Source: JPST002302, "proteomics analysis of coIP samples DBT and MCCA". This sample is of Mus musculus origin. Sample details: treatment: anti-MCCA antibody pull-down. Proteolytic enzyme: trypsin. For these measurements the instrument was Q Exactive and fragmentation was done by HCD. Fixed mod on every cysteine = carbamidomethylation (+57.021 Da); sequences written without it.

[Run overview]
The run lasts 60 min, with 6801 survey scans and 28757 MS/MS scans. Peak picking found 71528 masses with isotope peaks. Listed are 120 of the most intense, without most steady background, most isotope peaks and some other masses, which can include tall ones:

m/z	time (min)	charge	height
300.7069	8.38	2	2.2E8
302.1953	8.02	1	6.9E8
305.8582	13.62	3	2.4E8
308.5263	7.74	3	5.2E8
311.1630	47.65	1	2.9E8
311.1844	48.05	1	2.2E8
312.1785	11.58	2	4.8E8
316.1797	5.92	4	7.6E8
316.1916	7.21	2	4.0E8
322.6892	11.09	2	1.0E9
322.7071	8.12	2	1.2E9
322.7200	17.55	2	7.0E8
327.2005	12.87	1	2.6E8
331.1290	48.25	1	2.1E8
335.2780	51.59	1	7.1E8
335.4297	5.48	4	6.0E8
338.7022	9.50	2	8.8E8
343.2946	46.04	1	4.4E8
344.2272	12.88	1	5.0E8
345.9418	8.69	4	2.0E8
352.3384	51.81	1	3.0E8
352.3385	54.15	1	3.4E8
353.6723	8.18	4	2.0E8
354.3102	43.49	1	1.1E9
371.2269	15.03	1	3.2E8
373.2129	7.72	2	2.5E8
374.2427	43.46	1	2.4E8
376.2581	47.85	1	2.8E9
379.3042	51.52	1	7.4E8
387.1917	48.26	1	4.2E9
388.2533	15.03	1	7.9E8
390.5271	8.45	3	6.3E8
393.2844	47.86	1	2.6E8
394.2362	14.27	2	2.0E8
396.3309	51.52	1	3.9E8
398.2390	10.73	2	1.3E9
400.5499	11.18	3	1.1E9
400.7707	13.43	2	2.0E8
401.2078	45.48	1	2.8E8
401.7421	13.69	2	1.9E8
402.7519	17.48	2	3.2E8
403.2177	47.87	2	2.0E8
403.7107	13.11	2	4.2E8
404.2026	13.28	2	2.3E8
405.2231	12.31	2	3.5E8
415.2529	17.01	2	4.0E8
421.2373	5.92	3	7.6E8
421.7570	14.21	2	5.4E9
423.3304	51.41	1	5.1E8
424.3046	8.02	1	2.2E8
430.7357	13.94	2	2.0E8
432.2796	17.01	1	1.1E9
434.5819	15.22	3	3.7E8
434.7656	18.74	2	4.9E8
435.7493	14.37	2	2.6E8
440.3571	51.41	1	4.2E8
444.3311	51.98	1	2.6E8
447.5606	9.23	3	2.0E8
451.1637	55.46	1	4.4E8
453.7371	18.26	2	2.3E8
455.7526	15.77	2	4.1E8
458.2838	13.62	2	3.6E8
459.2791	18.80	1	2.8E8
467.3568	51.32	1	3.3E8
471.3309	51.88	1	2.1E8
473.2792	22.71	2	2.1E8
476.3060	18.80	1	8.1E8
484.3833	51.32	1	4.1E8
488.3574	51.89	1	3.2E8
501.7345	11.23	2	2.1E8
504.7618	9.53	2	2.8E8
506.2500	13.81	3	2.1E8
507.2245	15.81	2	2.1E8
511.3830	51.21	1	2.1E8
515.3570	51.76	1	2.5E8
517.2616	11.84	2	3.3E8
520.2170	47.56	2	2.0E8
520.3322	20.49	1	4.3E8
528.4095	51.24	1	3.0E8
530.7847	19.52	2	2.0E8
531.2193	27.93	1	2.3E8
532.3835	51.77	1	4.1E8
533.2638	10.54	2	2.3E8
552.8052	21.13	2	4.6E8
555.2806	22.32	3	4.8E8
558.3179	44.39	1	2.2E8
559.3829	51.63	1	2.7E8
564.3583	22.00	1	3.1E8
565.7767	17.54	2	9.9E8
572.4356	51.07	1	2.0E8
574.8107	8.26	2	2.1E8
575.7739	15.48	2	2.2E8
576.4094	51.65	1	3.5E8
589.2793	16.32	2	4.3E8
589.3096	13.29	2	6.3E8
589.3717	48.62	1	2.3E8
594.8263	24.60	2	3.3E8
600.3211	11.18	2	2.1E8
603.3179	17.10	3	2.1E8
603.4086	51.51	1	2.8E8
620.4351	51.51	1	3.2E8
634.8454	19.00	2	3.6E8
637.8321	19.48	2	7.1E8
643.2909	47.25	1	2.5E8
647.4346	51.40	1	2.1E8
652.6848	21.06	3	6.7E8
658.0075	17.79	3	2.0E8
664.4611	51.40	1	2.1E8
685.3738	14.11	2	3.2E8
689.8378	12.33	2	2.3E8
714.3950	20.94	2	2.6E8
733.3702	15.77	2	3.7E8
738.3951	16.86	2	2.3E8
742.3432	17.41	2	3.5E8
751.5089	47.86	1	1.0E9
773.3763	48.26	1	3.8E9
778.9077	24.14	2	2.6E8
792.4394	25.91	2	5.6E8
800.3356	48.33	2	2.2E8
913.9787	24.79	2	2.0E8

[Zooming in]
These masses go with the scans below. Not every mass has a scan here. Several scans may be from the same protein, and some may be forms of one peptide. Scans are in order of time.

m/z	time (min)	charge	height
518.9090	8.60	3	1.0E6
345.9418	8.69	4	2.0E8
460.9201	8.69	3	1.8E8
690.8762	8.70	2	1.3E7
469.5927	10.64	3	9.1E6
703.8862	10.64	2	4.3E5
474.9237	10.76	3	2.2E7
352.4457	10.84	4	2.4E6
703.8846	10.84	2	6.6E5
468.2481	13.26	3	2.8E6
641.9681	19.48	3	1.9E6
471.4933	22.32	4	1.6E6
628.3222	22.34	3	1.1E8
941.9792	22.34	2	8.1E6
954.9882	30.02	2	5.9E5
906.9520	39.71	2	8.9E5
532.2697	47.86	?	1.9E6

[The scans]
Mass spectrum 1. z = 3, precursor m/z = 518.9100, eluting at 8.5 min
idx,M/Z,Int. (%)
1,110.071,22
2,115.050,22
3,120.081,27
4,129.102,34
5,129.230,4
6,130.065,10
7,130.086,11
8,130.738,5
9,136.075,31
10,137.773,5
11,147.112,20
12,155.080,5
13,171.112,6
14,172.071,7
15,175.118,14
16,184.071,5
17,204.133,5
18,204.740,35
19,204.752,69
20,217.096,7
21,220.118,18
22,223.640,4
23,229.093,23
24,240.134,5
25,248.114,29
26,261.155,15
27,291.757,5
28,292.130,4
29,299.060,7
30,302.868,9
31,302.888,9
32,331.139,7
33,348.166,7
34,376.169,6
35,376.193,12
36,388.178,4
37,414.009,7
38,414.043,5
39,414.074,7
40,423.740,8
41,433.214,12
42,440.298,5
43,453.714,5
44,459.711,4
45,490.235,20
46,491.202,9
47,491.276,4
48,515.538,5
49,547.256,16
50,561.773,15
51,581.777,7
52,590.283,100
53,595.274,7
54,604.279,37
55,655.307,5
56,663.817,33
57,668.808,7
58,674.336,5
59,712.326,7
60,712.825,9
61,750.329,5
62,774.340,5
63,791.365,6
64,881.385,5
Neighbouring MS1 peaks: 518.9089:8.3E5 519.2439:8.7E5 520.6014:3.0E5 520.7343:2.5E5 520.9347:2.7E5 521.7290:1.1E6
First choice: GGNFGGR[Dimethyl]GGYGGGGGGSR
Estimated probability: 0.85
Alternative assignments: none of these, 0.15
Assignments: 115.050 b2; 120.081 Imm-F; 136.075 Imm-Y; 172.071 GN internal; 175.118 y1; 229.093 b3; 376.193 y4; 433.214 y5; 490.235 y6; 547.256 y7; 561.773 y13²⁺; 590.283 y14²⁺; 604.279 y8; 655.307 y15-NH3²⁺; 663.817 y15²⁺; 674.336 b7; 712.326 y16-NH3²⁺; 712.825 y16-NH3²⁺ iso1; 881.385 y11

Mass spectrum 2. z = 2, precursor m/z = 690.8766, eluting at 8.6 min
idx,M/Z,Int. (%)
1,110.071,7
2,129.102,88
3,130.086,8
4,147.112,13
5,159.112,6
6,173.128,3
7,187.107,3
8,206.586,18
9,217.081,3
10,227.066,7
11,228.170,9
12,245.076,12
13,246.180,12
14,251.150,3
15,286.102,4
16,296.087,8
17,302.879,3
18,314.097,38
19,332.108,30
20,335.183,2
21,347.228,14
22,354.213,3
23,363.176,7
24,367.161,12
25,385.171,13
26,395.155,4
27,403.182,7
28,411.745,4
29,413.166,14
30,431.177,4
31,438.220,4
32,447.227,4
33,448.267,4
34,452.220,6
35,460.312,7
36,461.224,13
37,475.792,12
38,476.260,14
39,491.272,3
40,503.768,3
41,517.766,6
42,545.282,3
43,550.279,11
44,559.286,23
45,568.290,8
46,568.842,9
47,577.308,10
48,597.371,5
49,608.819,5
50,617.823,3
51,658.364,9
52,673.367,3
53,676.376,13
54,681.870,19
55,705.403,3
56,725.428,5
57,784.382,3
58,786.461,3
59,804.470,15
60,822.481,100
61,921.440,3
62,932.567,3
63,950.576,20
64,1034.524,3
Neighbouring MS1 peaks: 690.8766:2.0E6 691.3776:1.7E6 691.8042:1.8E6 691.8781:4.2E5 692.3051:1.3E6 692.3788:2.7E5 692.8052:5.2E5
First choice: EDSVKPGAHLTVK
Estimated probability: 0.99
Assignments: 110.071 Imm-H; 129.102 y1-H2O; 130.086 y1-NH3; 147.112 y1; 159.112 SV-CO internal; 187.107 SV internal; 217.081 a2; 227.066 b2-H2O; 228.170 y2-H2O; 245.076 b2; 246.180 y2; 251.150 HL internal; 314.097 b3-H2O; 332.108 b3; 347.228 y3; 354.213 y7-H2O²⁺; 363.176 PGAH internal; 403.182 a4; 411.745 y8²⁺; 413.166 b4-H2O; 431.177 b4; 452.220 b9-H2O²⁺; 460.312 y4; 461.224 b9²⁺; 475.792 y9²⁺; 476.260 PGAHL internal; 517.766 b10²⁺; 559.286 b11-H2O²⁺; 568.290 b11²⁺; 568.842 y11²⁺; 577.308 PGAHLT internal; 597.371 y5; 608.819 b12-H2O²⁺; 617.823 b12²⁺; 681.870 p-H2O²⁺; 725.428 y7; 784.382 b8; 804.470 y8-H2O; 822.481 y8; 921.440 b9; 932.567 y9-H2O; 950.576 y9; 1034.524 b10

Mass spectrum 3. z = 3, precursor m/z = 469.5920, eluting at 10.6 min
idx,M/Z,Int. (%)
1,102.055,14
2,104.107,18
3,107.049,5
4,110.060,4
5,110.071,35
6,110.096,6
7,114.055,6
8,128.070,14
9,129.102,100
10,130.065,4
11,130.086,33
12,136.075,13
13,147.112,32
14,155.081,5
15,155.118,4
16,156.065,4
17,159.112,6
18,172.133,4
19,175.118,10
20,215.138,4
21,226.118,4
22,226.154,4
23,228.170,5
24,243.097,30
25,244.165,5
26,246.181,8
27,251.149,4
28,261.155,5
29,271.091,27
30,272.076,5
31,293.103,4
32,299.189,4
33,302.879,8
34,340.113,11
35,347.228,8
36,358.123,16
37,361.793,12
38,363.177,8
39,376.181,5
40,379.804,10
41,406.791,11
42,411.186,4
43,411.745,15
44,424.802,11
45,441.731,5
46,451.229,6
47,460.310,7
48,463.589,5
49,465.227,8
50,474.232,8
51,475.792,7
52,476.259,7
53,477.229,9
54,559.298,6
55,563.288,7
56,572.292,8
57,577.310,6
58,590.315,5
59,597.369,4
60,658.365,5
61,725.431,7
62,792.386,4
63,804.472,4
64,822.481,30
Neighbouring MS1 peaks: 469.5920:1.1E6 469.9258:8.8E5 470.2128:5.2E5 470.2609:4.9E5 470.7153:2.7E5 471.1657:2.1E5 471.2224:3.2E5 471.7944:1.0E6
Against scan 2, the neutral mass is about 26.02 Da heavier. The peaks in common include that scan's y2, y3, y4, y5, y7, y8, y8²⁺ and y9²⁺. Moved by the same mass, divided by the ion's charge: scan 2's b2 to 271.091, b3 to 358.123, b9²⁺ to 474.232.
First choice: [Delta:H(2)C(2)]-EDSVKPGAHLTVK
Estimated probability: 0.85
Alternative assignments: none of these, 0.15
Assignments: 102.055 Imm-E; 110.071 Imm-H; 128.070 a1; 129.102 y1-H2O; 130.086 y1-NH3; 147.112 y1; 155.081 PG internal; 156.065 b1; 215.138 LT internal; 226.118 PGA internal; 226.154 KP internal; 228.170 y2-H2O; 243.097 a2; 246.181 y2; 251.149 HL internal; 271.091 b2; 299.189 y5²⁺; 340.113 b3-H2O; 347.228 y3; 358.123 b3; 363.177 PGAH internal; 411.745 y8²⁺; 460.310 y4; 463.589 p-H2O³⁺; 465.227 b9-H2O²⁺; 474.232 b9²⁺; 475.792 y9²⁺; 476.259 PGAHL internal; 572.292 b11-H2O²⁺; 577.310 PGAHLT internal; 597.369 y5; 725.431 y7; 792.386 b8-H2O; 804.472 y8-H2O; 822.481 y8

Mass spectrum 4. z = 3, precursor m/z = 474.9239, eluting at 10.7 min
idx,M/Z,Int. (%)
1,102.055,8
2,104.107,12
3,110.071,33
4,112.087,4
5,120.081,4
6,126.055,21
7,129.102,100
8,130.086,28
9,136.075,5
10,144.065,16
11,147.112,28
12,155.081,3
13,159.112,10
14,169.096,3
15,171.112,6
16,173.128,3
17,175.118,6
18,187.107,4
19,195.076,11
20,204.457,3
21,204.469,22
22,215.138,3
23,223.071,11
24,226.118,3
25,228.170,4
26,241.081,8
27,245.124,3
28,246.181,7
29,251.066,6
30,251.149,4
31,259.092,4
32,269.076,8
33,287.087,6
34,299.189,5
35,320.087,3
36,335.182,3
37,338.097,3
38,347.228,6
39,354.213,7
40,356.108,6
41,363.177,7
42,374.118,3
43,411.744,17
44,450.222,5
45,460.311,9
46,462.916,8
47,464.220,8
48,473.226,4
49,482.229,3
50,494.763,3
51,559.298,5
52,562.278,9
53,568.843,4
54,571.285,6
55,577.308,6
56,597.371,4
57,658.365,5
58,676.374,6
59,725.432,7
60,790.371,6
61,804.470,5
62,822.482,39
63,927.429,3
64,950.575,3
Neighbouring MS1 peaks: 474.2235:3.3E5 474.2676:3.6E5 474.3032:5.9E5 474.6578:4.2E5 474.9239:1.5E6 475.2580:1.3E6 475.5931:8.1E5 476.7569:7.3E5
Relative to scan 2, the neutral mass is about 42.01 Da heavier. Shared peaks include that scan's y3, y4, y5, y7, y8, y8²⁺, y9 and y11²⁺. Shifted by that mass, divided by the ion's charge: scan 2's b2 to 287.087, b3 to 374.118, b9²⁺ to 482.229.
First choice: [Acetyl]-EDSVKPGAHLTVK
Estimated probability: 0.80
Alternative assignments: none of these, 0.20
Assignments: 102.055 Imm-E; 110.071 Imm-H; 129.102 y1-H2O; 130.086 y1-NH3; 144.065 a1; 147.112 y1; 155.081 PG internal; 159.112 SV-CO internal; 169.096 SV-H2O internal; 187.107 SV internal; 215.138 LT internal; 226.118 PGA internal; 228.170 y2-H2O; 246.181 y2; 251.149 HL internal; 259.092 a2; 269.076 b2-H2O; 287.087 b2; 299.189 y5²⁺; 347.228 y3; 354.213 y7-H2O²⁺; 356.108 b3-H2O; 363.177 PGAH internal; 374.118 b3; 411.744 y8²⁺; 460.311 y4; 473.226 b9-H2O²⁺; 482.229 b9²⁺; 568.843 y11²⁺; 577.308 PGAHLT internal; 597.371 y5; 725.432 y7; 804.470 y8-H2O; 822.482 y8; 950.575 y9

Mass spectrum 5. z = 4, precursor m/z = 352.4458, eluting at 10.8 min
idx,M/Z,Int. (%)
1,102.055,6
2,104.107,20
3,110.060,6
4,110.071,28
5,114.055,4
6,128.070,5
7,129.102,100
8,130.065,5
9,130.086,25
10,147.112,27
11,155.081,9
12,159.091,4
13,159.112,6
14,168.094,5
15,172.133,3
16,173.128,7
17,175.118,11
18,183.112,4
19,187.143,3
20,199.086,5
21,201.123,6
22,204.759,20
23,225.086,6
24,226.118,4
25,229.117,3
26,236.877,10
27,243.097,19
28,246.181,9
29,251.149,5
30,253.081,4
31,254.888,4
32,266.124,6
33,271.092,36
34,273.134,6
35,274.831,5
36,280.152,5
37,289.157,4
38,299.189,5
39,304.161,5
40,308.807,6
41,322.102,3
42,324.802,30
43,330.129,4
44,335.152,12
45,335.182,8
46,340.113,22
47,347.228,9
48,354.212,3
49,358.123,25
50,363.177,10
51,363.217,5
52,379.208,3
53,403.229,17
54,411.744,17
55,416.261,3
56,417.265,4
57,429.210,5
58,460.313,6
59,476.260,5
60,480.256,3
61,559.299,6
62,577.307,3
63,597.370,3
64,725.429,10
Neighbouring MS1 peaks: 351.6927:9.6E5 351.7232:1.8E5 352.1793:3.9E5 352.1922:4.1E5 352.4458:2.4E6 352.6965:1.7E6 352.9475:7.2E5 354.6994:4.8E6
The same neutral mass as scan 3, in a different charge state and at about the same time. Recurring here: that scan's y1, y2, y3, y4, y5, y5²⁺, y7 and y8²⁺.
First choice: [Delta:H(2)C(2)]-EDSVKPGAHLTVK
Estimated probability: 0.85
Alternative assignments: none of these, 0.15
Assignments: 102.055 Imm-E; 110.071 Imm-H; 128.070 a1; 129.102 y1-H2O; 130.086 y1-NH3; 147.112 y1; 155.081 PG internal; 173.128 TV-CO internal; 183.112 TV-H2O internal; 201.123 TV internal; 226.118 PGA internal; 243.097 a2; 246.181 y2; 251.149 HL internal; 253.081 b2-H2O; 266.124 GAH internal; 271.092 b2; 274.831 y8³⁺; 299.189 y5²⁺; 330.129 a3; 340.113 b3-H2O; 347.228 y3; 354.212 y7-H2O²⁺; 358.123 b3; 363.177 PGAH internal; 363.217 y7²⁺; 379.208 GAHL internal; 403.229 y8-NH3²⁺; 411.744 y8²⁺; 460.313 y4; 476.260 PGAHL internal; 577.307 PGAHLT internal; 597.370 y5; 725.429 y7

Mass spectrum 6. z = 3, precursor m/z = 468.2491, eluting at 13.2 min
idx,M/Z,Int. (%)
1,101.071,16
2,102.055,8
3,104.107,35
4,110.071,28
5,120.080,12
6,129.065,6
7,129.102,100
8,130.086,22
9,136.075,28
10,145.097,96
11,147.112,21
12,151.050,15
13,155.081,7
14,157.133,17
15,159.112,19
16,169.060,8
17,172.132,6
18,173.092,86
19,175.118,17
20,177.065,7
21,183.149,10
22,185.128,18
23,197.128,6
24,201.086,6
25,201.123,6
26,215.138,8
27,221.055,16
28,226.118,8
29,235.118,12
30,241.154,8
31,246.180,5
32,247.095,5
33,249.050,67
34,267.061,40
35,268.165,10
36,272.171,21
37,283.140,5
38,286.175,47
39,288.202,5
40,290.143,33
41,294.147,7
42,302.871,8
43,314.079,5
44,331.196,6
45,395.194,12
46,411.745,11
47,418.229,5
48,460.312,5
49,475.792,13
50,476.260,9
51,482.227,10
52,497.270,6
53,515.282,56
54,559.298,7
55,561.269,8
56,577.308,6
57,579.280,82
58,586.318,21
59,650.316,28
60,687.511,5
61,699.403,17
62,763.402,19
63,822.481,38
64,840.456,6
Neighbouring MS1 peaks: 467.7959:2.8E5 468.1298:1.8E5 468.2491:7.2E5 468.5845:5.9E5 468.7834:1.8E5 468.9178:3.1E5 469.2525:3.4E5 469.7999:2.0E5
Against scan 2, the neutral mass is about 21.99 Da heavier. The peaks in common include that scan's y1, y2, y4, y8, y8²⁺ and y9²⁺. Shifted by that mass, divided by the ion's charge: that scan's b2 to 267.061, b11²⁺ to 579.280.
First choice: EDSVKPGAHLTVK plus a sodium ion in place of a proton (+21.982 Da), site not determined
Estimated probability: 0.90
Assignments: 110.071 Imm-H; 129.102 y1-H2O; 130.086 y1-NH3; 147.112 y1; 226.118 PGA internal; 246.180 y2; 249.050 b2-H2O; 267.061 b2; 411.745 y8²⁺; 460.312 y4; 475.792 y9²⁺; 476.260 PGAHL internal; 577.308 PGAHLT internal; 579.280 b11²⁺; 822.481 y8

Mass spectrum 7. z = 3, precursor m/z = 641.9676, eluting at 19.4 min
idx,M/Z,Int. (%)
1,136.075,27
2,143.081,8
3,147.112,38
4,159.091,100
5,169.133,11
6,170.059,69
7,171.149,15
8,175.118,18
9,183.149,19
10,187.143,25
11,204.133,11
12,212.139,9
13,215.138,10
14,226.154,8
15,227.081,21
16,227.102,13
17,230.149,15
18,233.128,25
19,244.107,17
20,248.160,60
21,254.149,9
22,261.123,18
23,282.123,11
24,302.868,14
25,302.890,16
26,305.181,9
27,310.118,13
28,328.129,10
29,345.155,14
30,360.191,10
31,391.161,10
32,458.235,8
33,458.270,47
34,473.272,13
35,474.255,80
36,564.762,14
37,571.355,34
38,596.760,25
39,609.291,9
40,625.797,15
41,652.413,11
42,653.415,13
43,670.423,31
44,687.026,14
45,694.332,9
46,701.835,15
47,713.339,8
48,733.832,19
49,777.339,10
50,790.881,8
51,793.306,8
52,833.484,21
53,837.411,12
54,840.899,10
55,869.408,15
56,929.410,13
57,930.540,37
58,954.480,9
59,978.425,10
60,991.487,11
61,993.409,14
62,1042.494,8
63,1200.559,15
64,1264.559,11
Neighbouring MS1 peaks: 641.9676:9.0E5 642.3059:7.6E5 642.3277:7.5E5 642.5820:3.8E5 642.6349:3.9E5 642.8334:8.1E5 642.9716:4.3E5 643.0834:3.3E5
First choice: WGTLTDCVVM[Oxidation]RDPQ[Deamidated]TK
Estimated probability: 0.95
Assignments: 147.112 y1; 159.091 Imm-W; 230.149 y2-H2O; 244.107 b2; 248.160 y2; 345.155 b3; 458.235 b4; 474.255 y4; 625.797 y10²⁺; 701.835 y12-CH4SO²⁺; 733.832 y12²⁺; 837.411 y15-CH4SO²⁺; 840.899 y14²⁺; 869.408 y15²⁺; 991.487 y8

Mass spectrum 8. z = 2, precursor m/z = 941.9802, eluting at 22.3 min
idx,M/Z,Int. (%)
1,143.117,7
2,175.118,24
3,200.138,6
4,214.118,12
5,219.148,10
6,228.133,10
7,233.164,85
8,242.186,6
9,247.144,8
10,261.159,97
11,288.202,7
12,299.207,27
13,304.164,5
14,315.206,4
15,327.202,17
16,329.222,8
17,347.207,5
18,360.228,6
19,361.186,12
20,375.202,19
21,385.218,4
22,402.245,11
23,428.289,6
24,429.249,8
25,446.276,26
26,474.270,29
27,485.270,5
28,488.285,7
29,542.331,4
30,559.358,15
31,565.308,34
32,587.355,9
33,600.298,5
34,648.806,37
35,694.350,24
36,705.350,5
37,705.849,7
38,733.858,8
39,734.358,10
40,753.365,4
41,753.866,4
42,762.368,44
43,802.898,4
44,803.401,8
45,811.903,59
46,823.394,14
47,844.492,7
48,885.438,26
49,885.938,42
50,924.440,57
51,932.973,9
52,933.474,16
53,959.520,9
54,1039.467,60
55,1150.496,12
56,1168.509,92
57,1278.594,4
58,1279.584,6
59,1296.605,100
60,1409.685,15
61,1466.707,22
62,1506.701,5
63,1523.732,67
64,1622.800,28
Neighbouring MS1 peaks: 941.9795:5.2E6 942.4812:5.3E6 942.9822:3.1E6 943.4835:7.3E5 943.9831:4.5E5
First choice: IFVGGIKEDTEEYNLR
Estimated probability: 0.99
Assignments: 175.118 y1; 200.138 NL-CO internal; 214.118 VGG internal; 219.148 FV-CO internal; 228.133 NL internal; 233.164 a2; 242.186 IK internal; 247.144 FV internal; 261.159 b2; 288.202 y2; 299.207 GIK internal; 304.164 FVG internal; 327.202 VGGI internal; 360.228 b3; 361.186 FVGG internal; 385.218 y3-NH3; 402.245 y3; 446.276 a5; 474.270 b5; 559.358 a6; 565.308 y4; 587.355 b6; 648.806 y10²⁺; 694.350 y5; 705.350 y11²⁺; 705.849 y11²⁺ iso1; 733.858 y12²⁺; 734.358 y12²⁺ iso1; 753.365 y13-H2O²⁺; 753.866 y13-H2O²⁺ iso1; 762.368 y13²⁺; 802.898 y14-H2O²⁺; 803.401 y14-H2O²⁺ iso1; 811.903 y14²⁺; 823.394 y6; 844.492 b8; 885.438 y15²⁺; 885.938 y15²⁺ iso1; 924.440 y7; 932.973 p-H2O²⁺; 933.474 p-NH3²⁺; 959.520 b9; 1039.467 y8; 1150.496 y9-H2O; 1168.509 y9; 1278.594 y10-H2O; 1279.584 y10-NH3; 1296.605 y10; 1409.685 y11; 1466.707 y12; 1506.701 y13-NH3; 1523.732 y13; 1622.800 y14

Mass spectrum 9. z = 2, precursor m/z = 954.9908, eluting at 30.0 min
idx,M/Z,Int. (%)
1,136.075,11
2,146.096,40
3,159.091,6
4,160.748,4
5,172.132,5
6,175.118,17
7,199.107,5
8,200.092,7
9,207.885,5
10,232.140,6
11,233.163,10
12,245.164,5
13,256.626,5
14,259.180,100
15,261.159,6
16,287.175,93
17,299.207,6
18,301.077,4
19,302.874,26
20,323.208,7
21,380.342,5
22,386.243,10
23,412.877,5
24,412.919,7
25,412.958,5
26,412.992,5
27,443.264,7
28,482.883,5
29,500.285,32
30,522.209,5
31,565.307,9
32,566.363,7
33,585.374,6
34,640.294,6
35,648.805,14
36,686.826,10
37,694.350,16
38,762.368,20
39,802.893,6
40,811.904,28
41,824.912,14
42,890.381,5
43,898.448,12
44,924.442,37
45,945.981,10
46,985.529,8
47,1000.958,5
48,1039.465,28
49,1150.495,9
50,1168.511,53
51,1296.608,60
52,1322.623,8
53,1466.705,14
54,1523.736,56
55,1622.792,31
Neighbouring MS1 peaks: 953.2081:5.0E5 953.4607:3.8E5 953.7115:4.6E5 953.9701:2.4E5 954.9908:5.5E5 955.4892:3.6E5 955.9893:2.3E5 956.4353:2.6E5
Relative to scan 8, the neutral mass is about 26.02 Da heavier. Shared peaks include scan 8's y9, y10, y10²⁺, y12, y13, y13²⁺, y14 and y14²⁺. Moved by the same mass: that scan's b2 to 287.175, b3 to 386.243, b5 to 500.285, b9 to 985.529.
First choice: [Delta:H(2)C(2)]-IFVGGIKEDTEEYNLR
Estimated probability: 0.50
Alternative assignments: none of these, 0.50
Assignments: 136.075 Imm-Y; 175.118 y1; 259.180 a2; 287.175 b2; 299.207 GIK internal; 386.243 b3; 443.264 b4; 500.285 b5; 565.307 y4; 640.294 y10-NH3²⁺; 648.805 y10²⁺; 694.350 y5; 762.368 y13²⁺; 811.904 y14²⁺; 924.442 y7; 945.981 p-H2O²⁺; 985.529 b9; 1039.465 y8; 1150.495 y9-H2O; 1168.511 y9; 1296.608 y10; 1466.705 y12; 1523.736 y13; 1622.792 y14

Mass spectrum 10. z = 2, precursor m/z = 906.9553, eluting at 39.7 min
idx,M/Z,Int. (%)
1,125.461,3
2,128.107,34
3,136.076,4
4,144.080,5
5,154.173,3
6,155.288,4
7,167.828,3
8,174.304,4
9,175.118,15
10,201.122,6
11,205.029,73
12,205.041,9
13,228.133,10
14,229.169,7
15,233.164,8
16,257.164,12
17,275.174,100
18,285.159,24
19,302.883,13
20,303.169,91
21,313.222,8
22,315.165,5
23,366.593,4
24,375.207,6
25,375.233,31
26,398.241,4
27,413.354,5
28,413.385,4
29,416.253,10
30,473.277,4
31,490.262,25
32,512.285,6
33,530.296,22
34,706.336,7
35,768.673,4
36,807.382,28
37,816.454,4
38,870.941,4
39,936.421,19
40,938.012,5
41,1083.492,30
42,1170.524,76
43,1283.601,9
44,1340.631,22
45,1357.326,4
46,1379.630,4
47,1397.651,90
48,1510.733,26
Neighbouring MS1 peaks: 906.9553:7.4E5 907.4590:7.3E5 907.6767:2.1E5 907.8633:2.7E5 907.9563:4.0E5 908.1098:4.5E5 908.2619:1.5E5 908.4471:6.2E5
First choice: [Acetyl]-LFIGGLSFETTDDSLR
Estimated probability: 0.70
Alternative assignments: none of these, 0.30
Assignments: 128.107 a1; 175.118 y1; 201.122 LS internal; 228.133 IGG internal; 275.174 a2; 285.159 b2-H2O; 303.169 b2; 315.165 GGLS internal; 375.233 y3; 398.241 b3-H2O; 416.253 b3; 473.277 b4; 490.262 y4; 512.285 b5-H2O; 530.296 b5; 706.336 y6; 807.382 y7; 936.421 y8; 1083.492 y9; 1170.524 y10; 1283.601 y11; 1340.631 y12; 1379.630 y13-H2O; 1397.651 y13; 1510.733 y14

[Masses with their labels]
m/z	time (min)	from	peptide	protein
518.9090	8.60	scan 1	GGNFGGR[Dimethyl]GGYGGGGGGSR	Hnrnpa3
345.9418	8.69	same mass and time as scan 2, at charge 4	EDSVKPGAHLTVK	Hnrnpa3
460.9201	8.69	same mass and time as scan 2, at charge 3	EDSVKPGAHLTVK	Hnrnpa3
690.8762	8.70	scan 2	EDSVKPGAHLTVK	Hnrnpa3
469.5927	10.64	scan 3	[Delta:H(2)C(2)]-EDSVKPGAHLTVK	Hnrnpa3
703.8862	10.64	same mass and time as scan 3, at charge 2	[Delta:H(2)C(2)]-EDSVKPGAHLTVK	Hnrnpa3
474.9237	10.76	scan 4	[Acetyl]-EDSVKPGAHLTVK (uncertain)	Hnrnpa3, if the peptide is right
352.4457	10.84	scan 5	[Delta:H(2)C(2)]-EDSVKPGAHLTVK	Hnrnpa3
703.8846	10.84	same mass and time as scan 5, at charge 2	[Delta:H(2)C(2)]-EDSVKPGAHLTVK	Hnrnpa3
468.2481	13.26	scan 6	EDSVKPGAHLTVK with a sodium ion in place of a proton (+21.982 Da); the site is not settled	Hnrnpa3
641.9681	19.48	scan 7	WGTLTDCVVM[Oxidation]RDPQ[Deamidated]TK	Hnrnpa3
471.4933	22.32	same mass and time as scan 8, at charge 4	IFVGGIKEDTEEYNLR	Hnrnpa3
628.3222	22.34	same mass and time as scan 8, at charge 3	IFVGGIKEDTEEYNLR	Hnrnpa3
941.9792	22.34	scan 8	IFVGGIKEDTEEYNLR	Hnrnpa3
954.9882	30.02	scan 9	[Delta:H(2)C(2)]-IFVGGIKEDTEEYNLR (uncertain)	Hnrnpa3, if the peptide is right
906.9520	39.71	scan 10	[Acetyl]-LFIGGLSFETTDDSLR (uncertain)	Hnrnpa3, if the peptide is right
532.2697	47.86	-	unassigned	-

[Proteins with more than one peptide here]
- Scans 1, 2, 3, 5, 6, 7 and 8: 4 peptides of Heterogeneous nuclear ribonucleoprotein A3 (Hnrnpa3, Q8BG05). These scans cover residues 58-73, 114-126, 128-143 and 240-257 of its 379 residues. Scans 4, 9 and 10 may belong here too.